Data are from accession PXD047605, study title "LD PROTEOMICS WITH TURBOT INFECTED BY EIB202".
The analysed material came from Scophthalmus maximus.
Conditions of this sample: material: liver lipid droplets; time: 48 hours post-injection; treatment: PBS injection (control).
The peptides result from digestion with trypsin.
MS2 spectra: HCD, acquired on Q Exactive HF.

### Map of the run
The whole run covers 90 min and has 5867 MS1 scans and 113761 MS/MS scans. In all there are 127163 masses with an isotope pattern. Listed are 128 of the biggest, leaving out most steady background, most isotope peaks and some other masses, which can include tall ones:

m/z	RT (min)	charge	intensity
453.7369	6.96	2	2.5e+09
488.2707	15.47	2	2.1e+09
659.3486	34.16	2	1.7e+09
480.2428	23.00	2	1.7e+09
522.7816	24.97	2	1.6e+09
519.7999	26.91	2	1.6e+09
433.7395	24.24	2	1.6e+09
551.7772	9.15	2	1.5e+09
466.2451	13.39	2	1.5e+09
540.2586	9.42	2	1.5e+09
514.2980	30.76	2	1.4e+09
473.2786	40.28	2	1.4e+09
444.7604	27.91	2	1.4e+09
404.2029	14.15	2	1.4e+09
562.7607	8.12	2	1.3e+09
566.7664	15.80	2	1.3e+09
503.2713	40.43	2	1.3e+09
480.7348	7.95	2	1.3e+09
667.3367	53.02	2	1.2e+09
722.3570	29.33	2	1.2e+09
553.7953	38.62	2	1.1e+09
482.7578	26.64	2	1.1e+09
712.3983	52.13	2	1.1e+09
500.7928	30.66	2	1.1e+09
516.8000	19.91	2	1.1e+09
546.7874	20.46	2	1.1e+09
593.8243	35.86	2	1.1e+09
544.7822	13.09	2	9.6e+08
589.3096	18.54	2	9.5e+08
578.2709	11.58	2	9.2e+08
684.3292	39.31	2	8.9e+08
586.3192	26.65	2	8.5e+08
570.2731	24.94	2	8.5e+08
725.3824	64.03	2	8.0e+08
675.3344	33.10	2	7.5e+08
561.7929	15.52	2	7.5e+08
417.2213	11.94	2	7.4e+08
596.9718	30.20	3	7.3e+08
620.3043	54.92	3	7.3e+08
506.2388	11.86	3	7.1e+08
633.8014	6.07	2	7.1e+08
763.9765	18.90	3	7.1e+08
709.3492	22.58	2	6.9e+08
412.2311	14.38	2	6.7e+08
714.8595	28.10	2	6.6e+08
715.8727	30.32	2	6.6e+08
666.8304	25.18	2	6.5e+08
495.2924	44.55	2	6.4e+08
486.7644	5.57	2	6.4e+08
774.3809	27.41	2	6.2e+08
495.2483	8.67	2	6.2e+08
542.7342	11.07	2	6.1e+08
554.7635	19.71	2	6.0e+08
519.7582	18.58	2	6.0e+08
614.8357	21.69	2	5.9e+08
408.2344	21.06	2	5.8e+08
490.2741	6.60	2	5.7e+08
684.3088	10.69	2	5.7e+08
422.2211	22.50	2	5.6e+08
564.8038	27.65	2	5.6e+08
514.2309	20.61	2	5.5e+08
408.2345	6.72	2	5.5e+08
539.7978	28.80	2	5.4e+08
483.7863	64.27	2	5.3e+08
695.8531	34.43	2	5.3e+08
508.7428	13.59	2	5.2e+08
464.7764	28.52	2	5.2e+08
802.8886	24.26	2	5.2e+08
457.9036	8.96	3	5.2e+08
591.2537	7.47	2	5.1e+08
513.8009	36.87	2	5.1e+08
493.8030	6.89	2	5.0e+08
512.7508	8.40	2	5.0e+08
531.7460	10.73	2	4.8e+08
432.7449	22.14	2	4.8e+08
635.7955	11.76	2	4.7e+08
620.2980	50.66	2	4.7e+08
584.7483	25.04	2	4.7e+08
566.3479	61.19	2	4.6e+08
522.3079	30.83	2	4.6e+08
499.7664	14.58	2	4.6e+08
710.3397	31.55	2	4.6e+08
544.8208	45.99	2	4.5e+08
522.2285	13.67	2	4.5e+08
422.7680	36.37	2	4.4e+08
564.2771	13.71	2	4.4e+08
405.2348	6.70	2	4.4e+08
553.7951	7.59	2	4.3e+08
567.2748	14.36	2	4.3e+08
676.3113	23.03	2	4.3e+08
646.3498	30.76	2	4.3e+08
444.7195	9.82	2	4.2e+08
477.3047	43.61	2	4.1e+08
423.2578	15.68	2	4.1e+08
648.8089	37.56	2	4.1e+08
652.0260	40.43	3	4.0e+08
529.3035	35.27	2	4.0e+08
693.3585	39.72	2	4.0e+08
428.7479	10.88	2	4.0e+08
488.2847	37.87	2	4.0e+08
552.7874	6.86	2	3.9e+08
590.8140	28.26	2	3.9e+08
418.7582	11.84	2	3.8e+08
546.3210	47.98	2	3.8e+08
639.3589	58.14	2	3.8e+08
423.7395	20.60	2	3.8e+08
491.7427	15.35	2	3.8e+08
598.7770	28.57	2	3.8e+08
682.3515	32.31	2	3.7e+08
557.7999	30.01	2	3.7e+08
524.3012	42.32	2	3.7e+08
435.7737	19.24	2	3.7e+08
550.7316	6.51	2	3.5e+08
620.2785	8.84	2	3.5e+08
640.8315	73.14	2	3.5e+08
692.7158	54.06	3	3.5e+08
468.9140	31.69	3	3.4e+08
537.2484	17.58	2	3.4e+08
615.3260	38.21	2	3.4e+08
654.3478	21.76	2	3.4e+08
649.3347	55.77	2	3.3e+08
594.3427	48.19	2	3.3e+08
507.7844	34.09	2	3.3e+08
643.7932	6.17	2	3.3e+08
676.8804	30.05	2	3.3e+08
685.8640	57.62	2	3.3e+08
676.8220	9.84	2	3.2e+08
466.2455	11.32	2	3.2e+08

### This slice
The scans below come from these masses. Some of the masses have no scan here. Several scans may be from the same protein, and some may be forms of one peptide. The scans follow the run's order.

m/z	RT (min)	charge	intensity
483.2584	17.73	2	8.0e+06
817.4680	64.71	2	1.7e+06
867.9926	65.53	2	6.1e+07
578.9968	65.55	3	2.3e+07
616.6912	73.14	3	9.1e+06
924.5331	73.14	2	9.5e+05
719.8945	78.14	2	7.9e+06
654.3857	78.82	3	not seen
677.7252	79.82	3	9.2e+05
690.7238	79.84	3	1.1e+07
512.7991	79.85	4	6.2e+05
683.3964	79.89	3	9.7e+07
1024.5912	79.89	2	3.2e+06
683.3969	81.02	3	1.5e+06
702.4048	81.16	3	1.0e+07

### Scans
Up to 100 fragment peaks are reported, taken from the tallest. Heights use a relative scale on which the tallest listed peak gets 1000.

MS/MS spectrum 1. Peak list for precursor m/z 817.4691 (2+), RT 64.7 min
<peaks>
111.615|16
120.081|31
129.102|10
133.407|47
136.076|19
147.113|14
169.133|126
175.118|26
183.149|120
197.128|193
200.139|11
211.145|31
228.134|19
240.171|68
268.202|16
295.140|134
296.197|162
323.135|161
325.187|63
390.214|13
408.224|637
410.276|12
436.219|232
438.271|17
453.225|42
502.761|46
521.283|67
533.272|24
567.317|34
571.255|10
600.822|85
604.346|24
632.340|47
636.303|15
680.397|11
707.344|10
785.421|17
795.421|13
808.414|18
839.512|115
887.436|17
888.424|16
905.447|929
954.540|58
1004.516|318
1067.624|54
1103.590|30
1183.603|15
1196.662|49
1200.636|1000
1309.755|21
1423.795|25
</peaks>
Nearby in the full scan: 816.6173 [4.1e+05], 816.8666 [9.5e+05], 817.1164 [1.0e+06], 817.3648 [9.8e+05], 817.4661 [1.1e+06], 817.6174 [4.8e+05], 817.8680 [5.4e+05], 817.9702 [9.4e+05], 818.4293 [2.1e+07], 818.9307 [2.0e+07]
Ions assigned:
* 175.12 = y1
* 183.15 = a2
* 211.15 = b2
* 325.19 = b3
* 410.28 = a4
* 438.27 = b4
* 567.32 = b5
* 680.40 = b6
* 795.42 = b7
* 839.51 = y7
* 954.54 = y8
* 1067.62 = y9
* 1196.66 = y10
* 1309.76 = y11
* 1423.80 = y12
Top candidate: PLNLEIDPNIQIVR (very likely)

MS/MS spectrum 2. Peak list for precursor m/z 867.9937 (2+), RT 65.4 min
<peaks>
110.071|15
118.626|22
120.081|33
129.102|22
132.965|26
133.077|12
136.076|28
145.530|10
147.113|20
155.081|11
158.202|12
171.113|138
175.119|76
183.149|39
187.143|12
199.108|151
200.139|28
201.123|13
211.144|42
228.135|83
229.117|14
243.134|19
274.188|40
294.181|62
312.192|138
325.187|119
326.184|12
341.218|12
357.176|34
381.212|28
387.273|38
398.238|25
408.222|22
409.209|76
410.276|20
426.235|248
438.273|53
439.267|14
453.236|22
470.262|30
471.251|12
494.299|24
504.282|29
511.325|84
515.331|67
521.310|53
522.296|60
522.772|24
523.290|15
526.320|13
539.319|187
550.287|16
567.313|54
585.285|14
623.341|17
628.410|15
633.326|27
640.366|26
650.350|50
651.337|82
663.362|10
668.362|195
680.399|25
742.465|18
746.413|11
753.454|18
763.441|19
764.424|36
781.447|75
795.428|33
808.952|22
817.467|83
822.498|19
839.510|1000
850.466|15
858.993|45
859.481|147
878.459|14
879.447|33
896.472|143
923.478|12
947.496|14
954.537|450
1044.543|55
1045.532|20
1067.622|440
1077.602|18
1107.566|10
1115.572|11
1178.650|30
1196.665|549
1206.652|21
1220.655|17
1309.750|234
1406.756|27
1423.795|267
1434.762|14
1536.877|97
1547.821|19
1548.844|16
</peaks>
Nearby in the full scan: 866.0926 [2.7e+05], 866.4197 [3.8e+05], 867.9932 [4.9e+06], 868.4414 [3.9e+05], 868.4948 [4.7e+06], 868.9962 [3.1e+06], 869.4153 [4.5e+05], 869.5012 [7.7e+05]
Against scan 1, the neutral mass is about 101.05 Da heavier. Shared peaks include scan 1's y1, y7, y8, y9, y10, y11 and y12. Moved by the same mass: scan 1's b2 to 312.19 (b3 here), b3 to 426.24 (b4 here), b4 to 539.32 (b5 here), b5 to 668.36 (b6 here), b6 to 781.45 (b7 here).
Ions assigned:
* 171.11 = a2
* 175.12 = y1
* 183.15 = PL-28 internal
* 199.11 = b2
* 200.14 = LN-28 internal
* 201.12 = ID-28 internal
* 211.14 = PL internal
* 228.14 = LN internal
* 229.12 = ID internal
* 243.13 = LE internal
* 274.19 = y2
* 294.18 = b3-18
* 312.19 = b3
* 325.19 = PLN internal
* 341.22 = LNL internal
* 357.18 = NLE internal
* 387.27 = y3
* 398.24 = a4
* 408.22 = b4-18
* 409.21 = b4-17
* 426.24 = b4
* 438.27 = PLNL internal
* 470.26 = LNLE internal
* 511.33 = a5
* 515.33 = y4
* 521.31 = b5-18
* 522.30 = b5-17
* 539.32 = b5
* 567.31 = PLNLE internal
* 628.41 = y5
* 640.37 = a6
* 650.35 = b6-18
* 651.34 = b6-17
* 668.36 = b6
* 680.40 = PLNLEI internal
* 753.45 = a7
* 763.44 = b7-18
* 764.42 = b7-17
* 781.45 = b7
* 808.95 = y14-17^2
* 817.47 = y14^2
* 839.51 = y7
* 858.99 = prec-18^2
* 859.48 = prec-17^2
* 878.46 = b8-18
* 879.45 = b8-17
* 896.47 = b8
* 954.54 = y8
* 1067.62 = y9
* 1107.57 = b10
* 1178.65 = y10-18
* 1196.67 = y10
* 1220.66 = b11
* 1309.75 = y11
* 1406.76 = y12-17
* 1423.80 = y12
* 1536.88 = y13
Top candidate: TPLNLEIDPNIQIVR (near certain)

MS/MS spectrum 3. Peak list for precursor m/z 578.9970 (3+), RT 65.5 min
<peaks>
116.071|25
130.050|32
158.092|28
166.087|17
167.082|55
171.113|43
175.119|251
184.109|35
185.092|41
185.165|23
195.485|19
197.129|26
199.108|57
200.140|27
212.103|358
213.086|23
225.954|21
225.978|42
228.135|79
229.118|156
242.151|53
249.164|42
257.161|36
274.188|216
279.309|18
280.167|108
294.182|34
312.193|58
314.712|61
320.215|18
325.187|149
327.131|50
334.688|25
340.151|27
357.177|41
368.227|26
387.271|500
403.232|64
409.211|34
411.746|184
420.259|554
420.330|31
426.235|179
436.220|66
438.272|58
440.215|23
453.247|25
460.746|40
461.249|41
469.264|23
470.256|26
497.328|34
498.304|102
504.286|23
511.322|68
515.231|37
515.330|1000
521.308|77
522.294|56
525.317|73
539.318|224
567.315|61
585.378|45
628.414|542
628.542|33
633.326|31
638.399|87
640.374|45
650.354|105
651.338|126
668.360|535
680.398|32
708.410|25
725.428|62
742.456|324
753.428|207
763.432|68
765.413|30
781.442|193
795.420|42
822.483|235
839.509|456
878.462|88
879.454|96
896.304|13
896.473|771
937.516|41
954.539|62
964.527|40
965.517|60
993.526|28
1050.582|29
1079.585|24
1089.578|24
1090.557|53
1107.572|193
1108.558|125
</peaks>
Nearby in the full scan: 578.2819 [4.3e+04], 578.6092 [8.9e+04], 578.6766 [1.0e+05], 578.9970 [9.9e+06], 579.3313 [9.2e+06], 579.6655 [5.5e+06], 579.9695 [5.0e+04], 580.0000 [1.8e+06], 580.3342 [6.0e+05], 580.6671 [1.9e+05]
The same neutral mass as scan 2, in a different charge state and at about the same time. Shared peaks include scan 2's b10, y1, y2, y3, y4, y5, y7 and y8.
Ions assigned:
* 158.09 = y1-17
* 171.11 = a2
* 175.12 = y1
* 184.11 = PN-28 internal
* 185.09 = DP-28 internal
* 199.11 = b2
* 200.14 = LN-28 internal
* 212.10 = PN internal
* 213.09 = DP internal
* 228.14 = LN internal
* 229.12 = ID internal
* 242.15 = IQ internal
* 257.16 = y2-17
* 274.19 = y2
* 294.18 = b3-18
* 312.19 = b3
* 314.71 = y5^2
* 325.19 = PLN internal
* 327.13 = DPN internal
* 357.18 = NLE internal
* 387.27 = y3
* 409.21 = b4-17
* 411.75 = y7-17^2
* 420.26 = y7^2
* 426.24 = b4
* 438.27 = PLNL internal
* 440.22 = IDPN internal
* 453.25 = PNIQ internal
* 469.26 = y8-17^2
* 498.30 = y4-17
* 511.32 = a5
* 515.33 = y4
* 521.31 = b5-18
* 522.29 = b5-17
* 539.32 = b5
* 567.32 = PLNLE internal
* 628.41 = y5
* 650.35 = b6-18
* 651.34 = b6-17
* 668.36 = b6
* 680.40 = PLNLEI internal
* 725.43 = y6-17
* 742.46 = y6
* 763.43 = b7-18
* 781.44 = b7
* 822.48 = y7-17
* 839.51 = y7
* 878.46 = b8-18
* 879.45 = b8-17
* 896.47 = b8
* 937.52 = y8-17
* 954.54 = y8
* 993.53 = b9
* 1107.57 = b10
Top candidate: TPLNLEIDPNIQIVR (near certain)

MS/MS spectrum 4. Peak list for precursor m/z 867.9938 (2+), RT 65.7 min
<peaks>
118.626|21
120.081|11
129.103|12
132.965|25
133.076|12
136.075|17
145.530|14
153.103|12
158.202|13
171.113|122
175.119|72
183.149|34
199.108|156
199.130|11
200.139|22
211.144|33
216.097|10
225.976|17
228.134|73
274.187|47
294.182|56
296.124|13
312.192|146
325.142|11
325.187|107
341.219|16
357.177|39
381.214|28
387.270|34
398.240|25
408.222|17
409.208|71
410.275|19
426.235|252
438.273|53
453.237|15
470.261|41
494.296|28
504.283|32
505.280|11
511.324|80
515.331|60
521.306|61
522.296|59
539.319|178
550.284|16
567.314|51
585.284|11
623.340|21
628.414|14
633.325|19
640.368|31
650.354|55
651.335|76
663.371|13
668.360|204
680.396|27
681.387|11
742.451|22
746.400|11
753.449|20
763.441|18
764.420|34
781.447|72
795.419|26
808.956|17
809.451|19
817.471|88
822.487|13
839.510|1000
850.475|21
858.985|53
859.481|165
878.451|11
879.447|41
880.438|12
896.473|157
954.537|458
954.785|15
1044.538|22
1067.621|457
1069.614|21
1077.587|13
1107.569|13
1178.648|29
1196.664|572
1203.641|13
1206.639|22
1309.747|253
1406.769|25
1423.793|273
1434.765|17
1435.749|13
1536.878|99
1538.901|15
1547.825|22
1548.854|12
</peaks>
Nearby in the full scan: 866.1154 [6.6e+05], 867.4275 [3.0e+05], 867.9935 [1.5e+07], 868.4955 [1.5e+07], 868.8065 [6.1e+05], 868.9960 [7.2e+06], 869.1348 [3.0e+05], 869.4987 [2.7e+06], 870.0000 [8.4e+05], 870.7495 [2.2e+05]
Same precursor as scan 2 and at about the same time. Shared peaks include that scan's y7, y8, y9, y10, y11, y12, y13 and y14^2.
Ions assigned:
* 171.11 = a2
* 175.12 = y1
* 183.15 = PL-28 internal
* 199.11 = b2
* 200.14 = LN-28 internal
* 211.14 = PL internal
* 228.13 = LN internal
* 274.19 = y2
* 294.18 = b3-18
* 312.19 = b3
* 325.19 = PLN internal
* 341.22 = LNL internal
* 357.18 = NLE internal
* 387.27 = y3
* 398.24 = a4
* 408.22 = b4-18
* 409.21 = b4-17
* 426.24 = b4
* 438.27 = PLNL internal
* 470.26 = LNLE internal
* 511.32 = a5
* 515.33 = y4
* 521.31 = b5-18
* 522.30 = b5-17
* 539.32 = b5
* 567.31 = PLNLE internal
* 628.41 = y5
* 640.37 = a6
* 650.35 = b6-18
* 651.34 = b6-17
* 668.36 = b6
* 680.40 = PLNLEI internal
* 742.45 = y6
* 753.45 = a7
* 763.44 = b7-18
* 764.42 = b7-17
* 781.45 = b7
* 808.96 = y14-17^2
* 809.45 = y14-17^2 M+1
* 817.47 = y14^2
* 822.49 = y7-17
* 839.51 = y7
* 858.99 = prec-18^2
* 859.48 = prec-17^2
* 879.45 = b8-17
* 896.47 = b8
* 954.54 = y8
* 1067.62 = y9
* 1107.57 = b10
* 1178.65 = y10-18
* 1196.66 = y10
* 1309.75 = y11
* 1406.77 = y12-17
* 1423.79 = y12
* 1536.88 = y13
Top candidate: TPLNLEIDPNIQIVR (near certain)

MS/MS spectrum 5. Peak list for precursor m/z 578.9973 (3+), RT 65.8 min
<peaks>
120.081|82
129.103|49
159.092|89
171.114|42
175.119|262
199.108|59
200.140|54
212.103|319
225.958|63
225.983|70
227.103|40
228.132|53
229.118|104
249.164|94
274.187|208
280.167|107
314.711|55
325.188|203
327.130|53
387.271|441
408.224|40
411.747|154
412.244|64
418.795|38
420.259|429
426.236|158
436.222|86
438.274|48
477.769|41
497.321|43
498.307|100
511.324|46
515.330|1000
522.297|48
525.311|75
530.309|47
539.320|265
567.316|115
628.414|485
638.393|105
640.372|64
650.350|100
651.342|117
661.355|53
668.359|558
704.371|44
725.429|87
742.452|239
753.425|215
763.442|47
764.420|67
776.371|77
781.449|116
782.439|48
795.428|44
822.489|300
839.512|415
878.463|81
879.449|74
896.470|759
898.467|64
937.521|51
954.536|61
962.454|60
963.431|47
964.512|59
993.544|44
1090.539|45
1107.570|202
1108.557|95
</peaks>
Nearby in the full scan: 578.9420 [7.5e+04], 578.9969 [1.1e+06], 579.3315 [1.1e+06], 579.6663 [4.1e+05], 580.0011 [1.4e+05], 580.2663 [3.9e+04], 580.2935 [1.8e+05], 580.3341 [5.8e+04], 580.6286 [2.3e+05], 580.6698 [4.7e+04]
The same precursor as scan 3 and at about the same time. The peaks in common include scan 3's y3, y4, y5, y5^2, y6, y7, y7^2 and y8.
Ions assigned:
* 171.11 = a2
* 175.12 = y1
* 199.11 = b2
* 212.10 = PN internal
* 229.12 = ID internal
* 274.19 = y2
* 314.71 = y5^2
* 325.19 = PLN internal
* 327.13 = DPN internal
* 387.27 = y3
* 408.22 = b4-18
* 411.75 = y7-17^2
* 420.26 = y7^2
* 426.24 = b4
* 438.27 = PLNL internal
* 477.77 = y8^2
* 497.32 = y4-18
* 498.31 = y4-17
* 511.32 = a5
* 515.33 = y4
* 522.30 = b5-17
* 525.31 = y9-18^2
* 539.32 = b5
* 567.32 = PLNLE internal
* 628.41 = y5
* 650.35 = b6-18
* 651.34 = b6-17
* 668.36 = b6
* 725.43 = y6-17
* 742.45 = y6
* 763.44 = b7-18
* 764.42 = b7-17
* 781.45 = b7
* 822.49 = y7-17
* 839.51 = y7
* 878.46 = b8-18
* 879.45 = b8-17
* 896.47 = b8
* 954.54 = y8
* 1090.54 = b10-17
* 1107.57 = b10
Top candidate: TPLNLEIDPNIQIVR (near certain)

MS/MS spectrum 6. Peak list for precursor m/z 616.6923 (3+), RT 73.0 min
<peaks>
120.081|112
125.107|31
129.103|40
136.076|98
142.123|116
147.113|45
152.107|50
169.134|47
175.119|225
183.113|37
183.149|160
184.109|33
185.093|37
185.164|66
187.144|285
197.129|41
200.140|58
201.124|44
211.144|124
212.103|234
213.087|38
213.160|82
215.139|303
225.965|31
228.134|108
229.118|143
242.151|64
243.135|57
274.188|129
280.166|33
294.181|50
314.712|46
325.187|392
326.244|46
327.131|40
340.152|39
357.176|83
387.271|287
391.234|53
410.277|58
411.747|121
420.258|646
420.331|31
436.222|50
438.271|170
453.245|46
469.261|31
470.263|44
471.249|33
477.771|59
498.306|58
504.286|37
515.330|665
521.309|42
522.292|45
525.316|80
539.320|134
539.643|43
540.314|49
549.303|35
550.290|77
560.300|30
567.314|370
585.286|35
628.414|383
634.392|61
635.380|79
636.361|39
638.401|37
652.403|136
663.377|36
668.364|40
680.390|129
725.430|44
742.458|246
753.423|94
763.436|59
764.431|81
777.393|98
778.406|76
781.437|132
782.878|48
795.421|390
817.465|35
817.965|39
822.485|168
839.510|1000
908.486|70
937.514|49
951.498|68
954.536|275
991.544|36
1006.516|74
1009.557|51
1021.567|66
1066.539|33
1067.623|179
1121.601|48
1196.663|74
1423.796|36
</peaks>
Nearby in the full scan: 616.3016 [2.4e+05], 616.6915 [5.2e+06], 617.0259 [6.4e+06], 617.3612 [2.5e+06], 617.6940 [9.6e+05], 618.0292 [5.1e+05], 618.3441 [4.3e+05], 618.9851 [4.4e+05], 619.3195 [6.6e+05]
Relative to scan 4, this peptide measures about 113.08 Da heavier. Shared peaks include that scan's y5, y6, y7, y8, y9, y10, y12 and y14^2. Shifted by that mass: that scan's b4 to 539.32 (b5 here), b5 to 652.40 (b6 here), b8 to 1009.56 (b9 here).
Ions assigned:
* 175.12 = y1
* 183.15 = PL-28 internal
* 184.11 = PN-28 internal
* 185.09 = DP-28 internal
* 185.16 = IV-28 internal
* 187.14 = a2
* 197.13 = b2-18
* 200.14 = LN-28 internal
* 201.12 = ID-28 internal
* 211.14 = PL internal
* 212.10 = PN internal
* 213.09 = DP internal
* 213.16 = IV internal
* 215.14 = b2
* 228.13 = LN internal
* 229.12 = ID internal
* 242.15 = IQ internal
* 243.14 = LE internal
* 274.19 = y2
* 294.18 = b3-18
* 314.71 = y5^2
* 325.19 = PLN internal
* 327.13 = DPN internal
* 357.18 = NLE internal
* 387.27 = y3
* 411.75 = y7-17^2
* 420.26 = y7^2
* 438.27 = PLNL internal
* 453.25 = PNIQ internal
* 469.26 = y8-17^2
* 470.26 = LNLE internal
* 477.77 = y8^2
* 498.31 = y4-17
* 515.33 = y4
* 521.31 = b5-18
* 522.29 = b5-17
* 539.32 = b5
* 567.31 = PLNLE internal
* 628.41 = y5
* 634.39 = b6-18
* 635.38 = b6-17
* 652.40 = b6
* 725.43 = y6-17
* 742.46 = y6
* 763.44 = b7-18
* 817.47 = y14^2
* 817.97 = y14^2 M+1
* 822.49 = y7-17
* 839.51 = y7
* 937.51 = y8-17
* 954.54 = y8
* 991.54 = b9-18
* 1009.56 = b9
* 1067.62 = y9
* 1196.66 = y10
* 1423.80 = y12
Top candidate: LTPLNLEIDPNIQIVR (near certain)

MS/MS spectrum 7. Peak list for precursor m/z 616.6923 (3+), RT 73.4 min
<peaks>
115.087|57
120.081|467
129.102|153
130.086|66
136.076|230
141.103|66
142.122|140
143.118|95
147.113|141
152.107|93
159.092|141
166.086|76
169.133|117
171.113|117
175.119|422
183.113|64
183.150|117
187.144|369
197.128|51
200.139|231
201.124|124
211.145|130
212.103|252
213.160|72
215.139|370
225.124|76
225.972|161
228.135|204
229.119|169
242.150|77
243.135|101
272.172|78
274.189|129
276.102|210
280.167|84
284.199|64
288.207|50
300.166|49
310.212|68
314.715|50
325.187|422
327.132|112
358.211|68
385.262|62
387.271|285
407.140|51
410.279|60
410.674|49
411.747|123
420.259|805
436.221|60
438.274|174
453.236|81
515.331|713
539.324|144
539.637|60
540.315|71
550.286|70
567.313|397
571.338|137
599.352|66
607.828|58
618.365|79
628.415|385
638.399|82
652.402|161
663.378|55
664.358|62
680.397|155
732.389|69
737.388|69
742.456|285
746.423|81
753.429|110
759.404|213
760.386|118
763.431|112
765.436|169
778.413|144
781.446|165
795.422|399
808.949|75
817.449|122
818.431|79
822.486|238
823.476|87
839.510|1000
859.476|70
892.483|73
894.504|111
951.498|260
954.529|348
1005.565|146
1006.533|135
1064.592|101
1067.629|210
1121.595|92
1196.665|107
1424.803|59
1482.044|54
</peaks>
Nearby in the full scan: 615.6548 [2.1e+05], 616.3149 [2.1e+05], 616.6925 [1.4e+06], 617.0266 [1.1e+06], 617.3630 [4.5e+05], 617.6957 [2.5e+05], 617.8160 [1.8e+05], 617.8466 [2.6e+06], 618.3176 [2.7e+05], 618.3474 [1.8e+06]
Same precursor as scan 6 and at about the same time. Recurring here: that scan's y5, y5^2, y6, y7, y7^2, y8, y9 and y10.
Ions assigned:
* 175.12 = y1
* 183.15 = PL-28 internal
* 187.14 = a2
* 197.13 = b2-18
* 200.14 = LN-28 internal
* 201.12 = ID-28 internal
* 211.15 = PL internal
* 212.10 = PN internal
* 213.16 = IV internal
* 215.14 = b2
* 225.12 = LE-18 internal
* 228.14 = LN internal
* 229.12 = ID internal
* 242.15 = IQ internal
* 243.14 = LE internal
* 274.19 = y2
* 284.20 = a3
* 314.72 = y5^2
* 325.19 = PLN internal
* 327.13 = DPN internal
* 387.27 = y3
* 411.75 = y7-17^2
* 420.26 = y7^2
* 438.27 = PLNL internal
* 515.33 = y4
* 539.32 = b5
* 567.31 = PLNLE internal
* 628.42 = y5
* 652.40 = b6
* 680.40 = PLNLEI internal
* 742.46 = y6
* 763.43 = b7-18
* 781.45 = b7
* 808.95 = y14-17^2
* 822.49 = y7-17
* 839.51 = y7
* 859.48 = y15-17^2
* 954.53 = y8
* 1067.63 = y9
* 1196.67 = y10
Top candidate: LTPLNLEIDPNIQIVR (near certain)

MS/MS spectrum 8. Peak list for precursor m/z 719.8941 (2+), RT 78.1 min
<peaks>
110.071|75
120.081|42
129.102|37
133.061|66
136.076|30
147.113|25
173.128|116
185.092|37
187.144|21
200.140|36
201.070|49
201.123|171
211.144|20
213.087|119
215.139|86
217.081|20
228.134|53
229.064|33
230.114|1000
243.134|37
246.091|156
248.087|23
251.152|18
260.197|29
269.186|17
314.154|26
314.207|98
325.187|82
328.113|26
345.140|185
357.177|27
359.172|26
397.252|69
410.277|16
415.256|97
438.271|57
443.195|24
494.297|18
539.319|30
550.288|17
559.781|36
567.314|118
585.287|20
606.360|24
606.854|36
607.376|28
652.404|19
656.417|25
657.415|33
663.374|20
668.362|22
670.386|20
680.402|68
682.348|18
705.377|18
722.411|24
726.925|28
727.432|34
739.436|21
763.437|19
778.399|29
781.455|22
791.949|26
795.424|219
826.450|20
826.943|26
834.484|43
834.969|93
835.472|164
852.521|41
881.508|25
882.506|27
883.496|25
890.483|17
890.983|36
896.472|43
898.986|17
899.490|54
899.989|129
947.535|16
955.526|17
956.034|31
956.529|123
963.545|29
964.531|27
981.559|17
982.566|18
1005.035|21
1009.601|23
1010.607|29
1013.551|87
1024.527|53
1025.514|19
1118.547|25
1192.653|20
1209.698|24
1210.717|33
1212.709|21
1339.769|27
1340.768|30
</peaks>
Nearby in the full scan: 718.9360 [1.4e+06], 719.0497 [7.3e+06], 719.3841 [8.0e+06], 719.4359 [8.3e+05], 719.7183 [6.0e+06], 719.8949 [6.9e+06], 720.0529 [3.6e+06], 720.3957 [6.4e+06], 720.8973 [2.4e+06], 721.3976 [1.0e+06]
Ions assigned:
* 133.06 = y1
* 173.13 = a2
* 187.14 = LT-28 internal
* 200.14 = LN-28 internal
* 201.12 = b2
* 211.14 = PL internal
* 213.09 = y2-17
* 215.14 = LT internal
* 228.13 = LN internal
* 230.11 = y2
* 243.13 = LE internal
* 314.21 = b3
* 325.19 = PLN internal
* 328.11 = y3-17
* 345.14 = y3
* 357.18 = NLE internal
* 415.26 = b4
* 438.27 = PLNL internal
* 494.30 = b5-18
* 567.31 = PLNLE internal
* 607.38 = b6-18
* 680.40 = PLNLEI internal
* 722.41 = b7-17
* 739.44 = b7
* 852.52 = b8
* 963.55 = b9-18
* 964.53 = b9-17
* 981.56 = b9
* 982.57 = b9 M+1
* 1024.53 = y9
* 1192.65 = b11-17
Top candidate: SLLTPLNLEIDPN (near certain)

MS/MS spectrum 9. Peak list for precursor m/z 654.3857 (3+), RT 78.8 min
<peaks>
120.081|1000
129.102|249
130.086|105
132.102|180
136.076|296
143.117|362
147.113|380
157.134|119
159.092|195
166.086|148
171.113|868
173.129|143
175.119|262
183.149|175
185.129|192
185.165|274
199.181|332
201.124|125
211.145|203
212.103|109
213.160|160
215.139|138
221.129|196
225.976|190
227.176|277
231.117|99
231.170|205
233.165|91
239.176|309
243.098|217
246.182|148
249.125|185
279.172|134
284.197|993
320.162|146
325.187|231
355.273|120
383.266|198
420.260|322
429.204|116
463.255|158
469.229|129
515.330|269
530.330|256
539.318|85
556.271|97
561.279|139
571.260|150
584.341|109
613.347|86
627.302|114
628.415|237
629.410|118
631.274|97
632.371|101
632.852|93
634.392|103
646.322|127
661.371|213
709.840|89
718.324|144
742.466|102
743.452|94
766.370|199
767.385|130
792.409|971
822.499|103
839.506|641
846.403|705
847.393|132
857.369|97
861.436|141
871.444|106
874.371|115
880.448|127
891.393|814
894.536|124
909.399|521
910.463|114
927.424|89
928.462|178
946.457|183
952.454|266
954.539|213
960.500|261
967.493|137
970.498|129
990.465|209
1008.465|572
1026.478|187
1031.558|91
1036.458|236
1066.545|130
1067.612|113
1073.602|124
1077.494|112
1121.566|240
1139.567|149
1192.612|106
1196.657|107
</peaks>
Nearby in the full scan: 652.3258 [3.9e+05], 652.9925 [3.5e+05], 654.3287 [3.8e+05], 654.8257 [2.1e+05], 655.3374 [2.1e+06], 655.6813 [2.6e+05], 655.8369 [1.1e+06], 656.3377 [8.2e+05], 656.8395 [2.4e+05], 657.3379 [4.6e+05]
Relative to scan 6, this peptide measures about 113.08 Da heavier. Shared peaks include scan 6's y4, y5, y6, y7, y7^2, y8, y9 and y10.
Ions assigned:
* 175.12 = y1
* 199.18 = a2
* 227.18 = b2
* 420.26 = y7^2
* 515.33 = y4
* 628.42 = y5
* 634.39 = b6-18
* 742.47 = y6
* 839.51 = y7
* 894.54 = b8
* 954.54 = y8
* 1067.61 = y9
* 1196.66 = y10
Top candidate: LLTPLNLEIDPNIQIVR (very likely)

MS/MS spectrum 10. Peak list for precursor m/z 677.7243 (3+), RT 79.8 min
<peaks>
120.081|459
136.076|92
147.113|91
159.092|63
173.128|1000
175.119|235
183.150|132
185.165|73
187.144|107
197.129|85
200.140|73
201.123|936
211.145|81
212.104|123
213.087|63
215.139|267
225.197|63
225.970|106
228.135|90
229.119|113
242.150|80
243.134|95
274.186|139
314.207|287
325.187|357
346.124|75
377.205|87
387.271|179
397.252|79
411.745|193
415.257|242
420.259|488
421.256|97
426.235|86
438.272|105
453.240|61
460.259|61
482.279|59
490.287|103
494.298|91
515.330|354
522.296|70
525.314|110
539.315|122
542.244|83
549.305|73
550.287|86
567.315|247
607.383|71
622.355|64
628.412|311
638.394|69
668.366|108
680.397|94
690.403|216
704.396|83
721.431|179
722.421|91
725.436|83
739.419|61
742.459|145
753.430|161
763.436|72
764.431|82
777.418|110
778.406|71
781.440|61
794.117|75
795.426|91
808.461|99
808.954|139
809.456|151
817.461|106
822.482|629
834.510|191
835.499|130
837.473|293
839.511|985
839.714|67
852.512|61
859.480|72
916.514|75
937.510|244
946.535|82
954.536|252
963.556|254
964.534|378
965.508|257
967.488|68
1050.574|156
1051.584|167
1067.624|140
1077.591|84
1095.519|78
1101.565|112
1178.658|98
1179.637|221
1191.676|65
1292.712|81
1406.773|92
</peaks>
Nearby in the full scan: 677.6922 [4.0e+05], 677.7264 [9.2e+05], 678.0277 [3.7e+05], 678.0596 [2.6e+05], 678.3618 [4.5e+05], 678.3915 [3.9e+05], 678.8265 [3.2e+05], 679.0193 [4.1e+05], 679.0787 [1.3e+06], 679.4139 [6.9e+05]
Compared with scan 9, the neutral mass is about 70.02 Da heavier. Shared peaks include scan 9's y1, y4, y5, y6, y7, y7^2, y8 and y9. Moved by the same mass: that scan's b8 to 964.53 (b9 here).
Ions assigned:
* 173.13 = a2
* 175.12 = y1
* 183.15 = PL-28 internal
* 187.14 = LT-28 internal
* 197.13 = LT-18 internal
* 200.14 = NI-28 internal
* 201.12 = b2
* 211.15 = PL internal
* 212.10 = PN internal
* 213.09 = DP internal
* 215.14 = LT internal
* 228.14 = NI internal
* 229.12 = ID internal
* 242.15 = IQ internal
* 243.13 = LE internal
* 274.19 = y2
* 314.21 = b3
* 325.19 = PNI internal
* 387.27 = y3
* 411.75 = y7-17^2
* 415.26 = b4
* 420.26 = y7^2
* 494.30 = b5-18
* 515.33 = y4
* 525.31 = y9-18^2
* 550.29 = PLN(-nh3)LE internal
* 607.38 = b6-18
* 628.41 = y5
* 704.40 = b7-18
* 725.44 = y6-17
* 742.46 = y6
* 808.95 = y14^2
* 809.46 = y14^2 M+1
* 822.48 = y7-17
* 835.50 = b8
* 839.51 = y7
* 859.48 = y15^2
* 937.51 = y8-17
* 946.54 = b9-18
* 954.54 = y8
* 963.56 = y17-18^2
* 964.53 = b9
* 1067.62 = y9
* 1178.66 = y10-18
* 1179.64 = y10-17
* 1292.71 = y11-17
* 1406.77 = y12
Top candidate: SLLTPLN(-nh3)LEIDPNIQIVR (toss-up)

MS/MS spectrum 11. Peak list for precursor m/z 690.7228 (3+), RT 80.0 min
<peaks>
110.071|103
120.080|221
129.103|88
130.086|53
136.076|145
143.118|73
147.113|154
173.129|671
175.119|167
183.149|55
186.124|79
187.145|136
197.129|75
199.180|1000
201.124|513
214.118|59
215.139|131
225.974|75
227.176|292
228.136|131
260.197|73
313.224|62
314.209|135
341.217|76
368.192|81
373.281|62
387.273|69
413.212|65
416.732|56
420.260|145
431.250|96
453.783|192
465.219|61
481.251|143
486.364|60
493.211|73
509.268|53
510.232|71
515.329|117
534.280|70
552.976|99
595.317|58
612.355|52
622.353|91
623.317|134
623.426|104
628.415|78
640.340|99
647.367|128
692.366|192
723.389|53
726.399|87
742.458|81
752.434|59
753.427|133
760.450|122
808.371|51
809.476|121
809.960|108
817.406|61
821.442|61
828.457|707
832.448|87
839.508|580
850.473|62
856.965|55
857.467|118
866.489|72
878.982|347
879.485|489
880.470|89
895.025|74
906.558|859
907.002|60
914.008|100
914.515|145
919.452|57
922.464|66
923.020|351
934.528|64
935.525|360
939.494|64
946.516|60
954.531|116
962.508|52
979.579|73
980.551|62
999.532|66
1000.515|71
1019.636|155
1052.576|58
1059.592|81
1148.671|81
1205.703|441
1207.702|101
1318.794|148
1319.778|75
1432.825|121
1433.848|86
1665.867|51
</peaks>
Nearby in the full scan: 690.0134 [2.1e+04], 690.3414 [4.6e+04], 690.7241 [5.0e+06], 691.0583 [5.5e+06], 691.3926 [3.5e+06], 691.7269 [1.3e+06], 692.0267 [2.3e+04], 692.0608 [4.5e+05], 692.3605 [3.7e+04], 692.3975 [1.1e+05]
Relative to scan 9, this peptide measures about 109.01 Da heavier. Shared peaks include that scan's y1, y4, y5, y6, y7, y7^2 and y8.
Ions assigned:
* 173.13 = a2
* 175.12 = y1
* 201.12 = b2
* 314.21 = b3
* 341.22 = LNL internal
* 387.27 = y3
* 420.26 = y7^2
* 515.33 = y4
* 628.42 = y5
* 723.39 = y12^2
* 742.46 = y6
* 828.46 = y14^2
* 839.51 = y7
* 878.98 = y15^2
* 879.49 = y15^2 M+1
* 935.53 = y16^2
* 954.53 = y8
* 1665.87 = b15-18
Top candidate: SLLTPLNLEIDPNIQIVR plus a sodium ion in place of a proton (+21.982 Da), site not determined (very likely)

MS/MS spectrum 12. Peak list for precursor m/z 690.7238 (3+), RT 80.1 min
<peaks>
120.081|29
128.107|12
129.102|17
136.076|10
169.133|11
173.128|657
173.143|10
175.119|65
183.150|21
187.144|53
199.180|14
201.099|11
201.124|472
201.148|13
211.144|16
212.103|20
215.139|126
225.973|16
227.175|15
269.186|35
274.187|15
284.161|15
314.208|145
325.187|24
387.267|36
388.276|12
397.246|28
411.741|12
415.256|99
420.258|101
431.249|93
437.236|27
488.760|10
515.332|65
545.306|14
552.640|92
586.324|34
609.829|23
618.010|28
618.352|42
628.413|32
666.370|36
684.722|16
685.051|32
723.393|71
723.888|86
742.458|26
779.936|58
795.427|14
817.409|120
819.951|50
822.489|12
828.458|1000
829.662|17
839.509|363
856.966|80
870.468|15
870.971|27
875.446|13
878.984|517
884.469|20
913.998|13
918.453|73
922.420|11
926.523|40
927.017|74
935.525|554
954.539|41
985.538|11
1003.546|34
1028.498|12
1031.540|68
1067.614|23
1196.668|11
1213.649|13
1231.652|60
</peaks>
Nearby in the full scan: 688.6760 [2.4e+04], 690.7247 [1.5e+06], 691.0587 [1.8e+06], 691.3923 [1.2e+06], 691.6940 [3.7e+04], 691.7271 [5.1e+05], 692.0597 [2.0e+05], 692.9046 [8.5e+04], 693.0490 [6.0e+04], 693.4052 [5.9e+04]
Same precursor as scan 11 and at about the same time. Recurring here: scan 11's y6, y7, y7^2, y8, y12^2, y14^2, y15^2 and y16^2.
Ions assigned:
* 173.13 = a2
* 175.12 = y1
* 183.15 = PL-28 internal
* 187.14 = LT-28 internal
* 199.18 = LL-28 internal
* 201.12 = b2
* 211.14 = PL internal
* 212.10 = PN internal
* 215.14 = LT internal
* 227.18 = LL internal
* 274.19 = y2
* 314.21 = b3
* 325.19 = PLN internal
* 387.27 = y3
* 397.25 = b4-18
* 411.74 = y7-17^2
* 415.26 = b4
* 420.26 = y7^2
* 515.33 = y4
* 586.32 = y15^3
* 609.83 = y10^2
* 628.41 = y5
* 666.37 = y11^2
* 684.72 = prec-18^3
* 685.05 = prec-17^3
* 723.39 = y12^2
* 723.89 = y12^2 M+1
* 742.46 = y6
* 779.94 = y13^2
* 819.95 = y14-17^2
* 822.49 = y7-17
* 828.46 = y14^2
* 839.51 = y7
* 870.47 = y15-17^2
* 870.97 = y15-17^2 M+1
* 878.98 = y15^2
* 926.52 = y16-18^2
* 927.02 = y16-17^2
* 935.53 = y16^2
* 954.54 = y8
* 985.54 = b9-18
* 1003.55 = b9
* 1067.61 = y9
* 1213.65 = b11-18
* 1231.65 = b11
Top candidate: SLLTPLNLEIDPNIQIVR, carrying a sodium ion in place of a proton (+21.982 Da) at an undetermined site (very likely)

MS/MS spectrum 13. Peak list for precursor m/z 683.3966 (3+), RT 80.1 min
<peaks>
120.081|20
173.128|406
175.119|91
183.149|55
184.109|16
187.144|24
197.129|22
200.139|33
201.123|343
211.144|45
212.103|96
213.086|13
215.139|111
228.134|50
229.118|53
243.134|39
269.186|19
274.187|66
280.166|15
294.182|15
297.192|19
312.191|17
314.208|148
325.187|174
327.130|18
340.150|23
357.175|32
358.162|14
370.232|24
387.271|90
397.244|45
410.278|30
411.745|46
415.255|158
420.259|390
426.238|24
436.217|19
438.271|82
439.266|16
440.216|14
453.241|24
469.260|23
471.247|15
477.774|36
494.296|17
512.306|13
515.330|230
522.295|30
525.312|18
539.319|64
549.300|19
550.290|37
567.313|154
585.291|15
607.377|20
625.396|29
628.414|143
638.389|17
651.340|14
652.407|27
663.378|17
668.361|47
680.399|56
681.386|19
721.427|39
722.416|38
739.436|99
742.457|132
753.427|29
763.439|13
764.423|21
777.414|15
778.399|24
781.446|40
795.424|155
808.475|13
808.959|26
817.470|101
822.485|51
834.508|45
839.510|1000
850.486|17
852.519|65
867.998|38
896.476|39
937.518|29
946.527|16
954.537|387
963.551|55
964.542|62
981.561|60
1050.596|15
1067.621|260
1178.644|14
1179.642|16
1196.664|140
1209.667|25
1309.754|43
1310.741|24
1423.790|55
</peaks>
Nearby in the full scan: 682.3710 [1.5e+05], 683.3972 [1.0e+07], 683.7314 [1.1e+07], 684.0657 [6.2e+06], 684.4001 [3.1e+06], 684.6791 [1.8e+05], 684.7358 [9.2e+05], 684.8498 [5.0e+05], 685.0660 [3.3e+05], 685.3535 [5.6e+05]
Relative to scan 11, the neutral mass is about 21.98 Da lighter. Recurring here: scan 11's y1, y3, y4, y5, y6, y7, y7^2 and y8. Shifted by that mass, divided by the ion's charge: scan 11's y14^2 to 817.47, y15^2 to 868.00.
Ions assigned:
* 173.13 = a2
* 175.12 = y1
* 183.15 = PL-28 internal
* 184.11 = PN-28 internal
* 187.14 = LT-28 internal
* 197.13 = LT-18 internal
* 200.14 = LN-28 internal
* 201.12 = b2
* 211.14 = PL internal
* 212.10 = PN internal
* 213.09 = DP internal
* 215.14 = LT internal
* 228.13 = LN internal
* 229.12 = ID internal
* 243.13 = LE internal
* 274.19 = y2
* 294.18 = LTP-18 internal
* 312.19 = LTP internal
* 314.21 = b3
* 325.19 = PLN internal
* 327.13 = DPN internal
* 340.15 = EID-18 internal
* 357.18 = NLE internal
* 358.16 = EID internal
* 387.27 = y3
* 397.24 = b4-18
* 411.75 = y7-17^2
* 415.26 = b4
* 420.26 = y7^2
* 426.24 = TPLN internal
* 438.27 = PLNL internal
* 440.22 = IDPN internal
* 469.26 = y8-17^2
* 471.25 = LEID internal
* 477.77 = y8^2
* 494.30 = b5-18
* 512.31 = b5
* 515.33 = y4
* 525.31 = y9-18^2
* 567.31 = PLNLE internal
* 607.38 = b6-18
* 625.40 = b6
* 628.41 = y5
* 680.40 = PLNLEI internal
* 721.43 = b7-18
* 739.44 = b7
* 742.46 = y6
* 808.96 = y14-17^2
* 817.47 = y14^2
* 822.49 = y7-17
* 834.51 = b8-18
* 839.51 = y7
* 852.52 = b8
* 868.00 = y15^2
* 937.52 = y8-17
* 954.54 = y8
* 963.55 = b9-18
* 964.54 = b9-17
* 981.56 = b9
* 1050.60 = y9-17
* 1067.62 = y9
* 1178.64 = y10-18
* 1179.64 = y10-17
* 1196.66 = y10
* 1209.67 = b11
* 1309.75 = y11
* 1423.79 = y12
Top candidate: SLLTPLNLEIDPNIQIVR (near certain)

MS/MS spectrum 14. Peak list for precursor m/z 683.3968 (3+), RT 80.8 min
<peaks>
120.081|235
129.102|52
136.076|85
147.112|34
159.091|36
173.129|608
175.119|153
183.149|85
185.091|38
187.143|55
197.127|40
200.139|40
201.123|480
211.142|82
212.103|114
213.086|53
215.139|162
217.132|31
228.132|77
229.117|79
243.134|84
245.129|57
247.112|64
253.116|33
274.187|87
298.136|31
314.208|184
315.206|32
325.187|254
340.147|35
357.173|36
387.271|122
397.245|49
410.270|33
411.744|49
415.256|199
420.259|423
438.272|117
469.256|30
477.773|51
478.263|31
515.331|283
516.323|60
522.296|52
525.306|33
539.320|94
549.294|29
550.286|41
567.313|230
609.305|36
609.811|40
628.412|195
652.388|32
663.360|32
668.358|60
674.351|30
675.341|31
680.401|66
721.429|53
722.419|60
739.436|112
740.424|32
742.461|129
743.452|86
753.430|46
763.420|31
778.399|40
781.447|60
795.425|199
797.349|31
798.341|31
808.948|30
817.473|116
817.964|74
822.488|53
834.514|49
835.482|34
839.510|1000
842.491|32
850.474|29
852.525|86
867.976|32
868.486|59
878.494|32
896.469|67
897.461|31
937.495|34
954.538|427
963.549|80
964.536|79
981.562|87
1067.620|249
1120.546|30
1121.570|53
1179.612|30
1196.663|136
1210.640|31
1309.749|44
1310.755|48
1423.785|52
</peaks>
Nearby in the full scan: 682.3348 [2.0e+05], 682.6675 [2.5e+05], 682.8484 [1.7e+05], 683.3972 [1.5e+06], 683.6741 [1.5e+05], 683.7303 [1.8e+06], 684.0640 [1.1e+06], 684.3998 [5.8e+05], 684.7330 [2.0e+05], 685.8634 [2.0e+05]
Same precursor as scan 13. Recurring here: scan 13's y7^2, y8, y8^2, y9, y10, y11, y12 and y14^2.
Ions assigned:
* 173.13 = a2
* 175.12 = y1
* 183.15 = PL-28 internal
* 185.09 = DP-28 internal
* 187.14 = LT-28 internal
* 197.13 = LT-18 internal
* 200.14 = LN-28 internal
* 201.12 = b2
* 211.14 = PL internal
* 212.10 = PN internal
* 213.09 = DP internal
* 215.14 = LT internal
* 228.13 = LN internal
* 229.12 = ID internal
* 243.13 = LE internal
* 274.19 = y2
* 314.21 = b3
* 325.19 = PLN internal
* 387.27 = y3
* 397.25 = b4-18
* 411.74 = y7-17^2
* 415.26 = b4
* 420.26 = y7^2
* 438.27 = PLNL internal
* 469.26 = y8-17^2
* 477.77 = y8^2
* 515.33 = y4
* 525.31 = y9-18^2
* 567.31 = PLNLE internal
* 628.41 = y5
* 680.40 = PLNLEI internal
* 721.43 = b7-18
* 739.44 = b7
* 742.46 = y6
* 808.95 = y14-17^2
* 817.47 = y14^2
* 822.49 = y7-17
* 834.51 = b8-18
* 839.51 = y7
* 852.53 = b8
* 954.54 = y8
* 963.55 = b9-18
* 964.54 = b9-17
* 981.56 = b9
* 1067.62 = y9
* 1196.66 = y10
* 1309.75 = y11
* 1310.76 = y11 M+1
* 1423.79 = y12
Top candidate: SLLTPLNLEIDPNIQIVR (near certain)

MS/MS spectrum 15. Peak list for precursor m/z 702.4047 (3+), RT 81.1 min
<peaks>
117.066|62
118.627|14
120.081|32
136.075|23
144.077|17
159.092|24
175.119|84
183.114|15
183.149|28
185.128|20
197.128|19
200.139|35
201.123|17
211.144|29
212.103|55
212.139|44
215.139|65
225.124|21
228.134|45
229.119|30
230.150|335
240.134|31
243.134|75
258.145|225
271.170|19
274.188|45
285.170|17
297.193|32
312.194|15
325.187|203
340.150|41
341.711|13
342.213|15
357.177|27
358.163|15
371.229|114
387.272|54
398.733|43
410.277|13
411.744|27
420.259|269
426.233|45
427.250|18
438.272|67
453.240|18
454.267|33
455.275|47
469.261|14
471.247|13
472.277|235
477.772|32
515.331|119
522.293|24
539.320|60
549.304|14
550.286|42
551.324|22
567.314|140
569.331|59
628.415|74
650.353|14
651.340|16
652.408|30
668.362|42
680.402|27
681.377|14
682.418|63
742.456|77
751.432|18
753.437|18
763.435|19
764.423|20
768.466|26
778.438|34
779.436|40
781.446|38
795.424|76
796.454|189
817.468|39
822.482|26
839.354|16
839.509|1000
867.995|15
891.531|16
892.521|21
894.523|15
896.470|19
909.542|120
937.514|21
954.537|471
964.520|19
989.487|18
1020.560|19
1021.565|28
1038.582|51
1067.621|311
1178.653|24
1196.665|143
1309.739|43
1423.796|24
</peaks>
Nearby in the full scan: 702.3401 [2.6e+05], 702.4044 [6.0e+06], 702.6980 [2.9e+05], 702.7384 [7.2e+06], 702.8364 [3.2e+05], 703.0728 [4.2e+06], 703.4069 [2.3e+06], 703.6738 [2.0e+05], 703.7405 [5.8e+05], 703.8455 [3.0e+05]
Relative to scan 14, the neutral mass is about 57.02 Da heavier. Shared peaks include that scan's y7^2, y8, y8^2, y9, y10, y11, y12 and y14^2. Moved by the same mass: scan 14's b2 to 258.15, b3 to 371.23, b4 to 472.28, b7 to 796.45, b8 to 909.54.
Ions assigned:
* 117.07 = a1
* 175.12 = y1
* 183.15 = PL-28 internal
* 197.13 = LT-18 internal
* 200.14 = LN-28 internal
* 201.12 = ID-28 internal
* 211.14 = PL internal
* 212.10 = PN internal
* 215.14 = LT internal
* 225.12 = LE-18 internal
* 228.13 = LN internal
* 229.12 = ID internal
* 230.15 = a2
* 240.13 = b2-18
* 243.13 = LE internal
* 258.15 = b2
* 274.19 = y2
* 312.19 = LTP internal
* 325.19 = PLN internal
* 340.15 = EID-18 internal
* 357.18 = NLE internal
* 358.16 = EID internal
* 371.23 = b3
* 387.27 = y3
* 411.74 = y7-17^2
* 420.26 = y7^2
* 426.23 = TPLN internal
* 438.27 = PLNL internal
* 454.27 = b4-18
* 469.26 = y8-17^2
* 471.25 = LEID internal
* 472.28 = b4
* 477.77 = y8^2
* 515.33 = y4
* 551.32 = b5-18
* 567.31 = PLNLE internal
* 569.33 = b5
* 628.42 = y5
* 680.40 = PLNLEI internal
* 682.42 = b6
* 742.46 = y6
* 768.47 = a7
* 779.44 = b7-17
* 796.45 = b7
* 817.47 = y14^2
* 822.48 = y7-17
* 839.51 = y7
* 868.00 = y15^2
* 891.53 = b8-18
* 892.52 = b8-17
* 909.54 = b8
* 937.51 = y8-17
* 954.54 = y8
* 1021.57 = b9-17
* 1038.58 = b9
* 1067.62 = y9
* 1178.65 = y10-18
* 1196.67 = y10
* 1309.74 = y11
* 1423.80 = y12
Top candidate: (cam)-SLLTPLNLEIDPNIQIVR (likely)

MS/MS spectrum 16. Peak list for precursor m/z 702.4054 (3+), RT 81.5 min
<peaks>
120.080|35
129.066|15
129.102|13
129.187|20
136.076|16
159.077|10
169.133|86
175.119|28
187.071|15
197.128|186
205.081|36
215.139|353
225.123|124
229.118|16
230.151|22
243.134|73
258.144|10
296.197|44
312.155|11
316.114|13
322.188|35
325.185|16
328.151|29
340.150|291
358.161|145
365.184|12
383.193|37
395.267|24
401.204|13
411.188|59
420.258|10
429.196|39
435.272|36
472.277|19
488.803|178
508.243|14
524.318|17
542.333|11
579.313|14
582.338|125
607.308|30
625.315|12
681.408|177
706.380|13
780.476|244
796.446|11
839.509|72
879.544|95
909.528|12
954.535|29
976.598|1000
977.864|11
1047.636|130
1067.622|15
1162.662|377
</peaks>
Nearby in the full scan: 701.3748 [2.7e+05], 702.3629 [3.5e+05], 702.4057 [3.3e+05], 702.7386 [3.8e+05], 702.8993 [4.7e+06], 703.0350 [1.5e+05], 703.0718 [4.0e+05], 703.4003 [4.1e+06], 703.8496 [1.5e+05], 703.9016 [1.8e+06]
Ions assigned:
* 175.12 = y1
* 230.15 = a2
* 258.14 = b2
* 420.26 = y7^2
* 472.28 = b4
* 839.51 = y7
* 954.54 = y8
* 1067.62 = y9
Top candidate: (cam)-SLLTPLNLEIDPNIQIVR (long shot)

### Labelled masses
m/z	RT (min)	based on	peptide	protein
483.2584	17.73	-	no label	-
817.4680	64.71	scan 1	PLNLEIDPNIQIVR	Keratin 8 (A0A8D2ZVV4) (or a close relative)
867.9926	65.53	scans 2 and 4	TPLNLEIDPNIQIVR	Keratin 8 (A0A8D2ZVV4) (or a close relative)
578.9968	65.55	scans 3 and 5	TPLNLEIDPNIQIVR	Keratin 8 (A0A8D2ZVV4) (or a close relative)
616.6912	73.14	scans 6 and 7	LTPLNLEIDPNIQIVR	Keratin 8 (A0A8D2ZVV4) (or a close relative)
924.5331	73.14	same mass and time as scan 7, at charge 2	LTPLNLEIDPNIQIVR	Keratin 8 (A0A8D2ZVV4) (or a close relative)
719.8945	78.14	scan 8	SLLTPLNLEIDPN	Keratin 8 (A0A8D2ZVV4) (or a close relative)
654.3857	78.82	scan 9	LLTPLNLEIDPNIQIVR	Keratin 8 (A0A8D2ZVV4) (or a close relative)
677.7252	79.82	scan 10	SLLTPLN(-nh3)LEIDPNIQIVR (uncertain)	Keratin 8 (A0A8D2ZVV4) (or a close relative), if the peptide is right
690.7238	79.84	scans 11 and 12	SLLTPLNLEIDPNIQIVR and a sodium ion in place of a proton (+21.982 Da), position not fixed by the fragments	Keratin 8 (A0A8D2ZVV4) (or a close relative)
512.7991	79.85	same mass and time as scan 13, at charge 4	SLLTPLNLEIDPNIQIVR	Keratin 8 (A0A8D2ZVV4) (or a close relative)
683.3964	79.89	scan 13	SLLTPLNLEIDPNIQIVR	Keratin 8 (A0A8D2ZVV4) (or a close relative)
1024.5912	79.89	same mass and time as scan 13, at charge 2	SLLTPLNLEIDPNIQIVR	Keratin 8 (A0A8D2ZVV4) (or a close relative)
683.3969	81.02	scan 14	SLLTPLNLEIDPNIQIVR	Keratin 8 (A0A8D2ZVV4) (or a close relative)
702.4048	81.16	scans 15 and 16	(cam)-SLLTPLNLEIDPNIQIVR (uncertain)	Keratin 8 (A0A8D2ZVV4) (or a close relative), if the peptide is right

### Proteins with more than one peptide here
- Scans 1, 2, 3, 4, 5, 6, 7, 8, 9, 11, 12, 13 and 14: 6 peptides of Keratin 8 (LOC118316376, A0A8D2ZVV4). These scans cover residues 198-215 of its 639 residues. Scans 10, 15 and 16 may belong here too.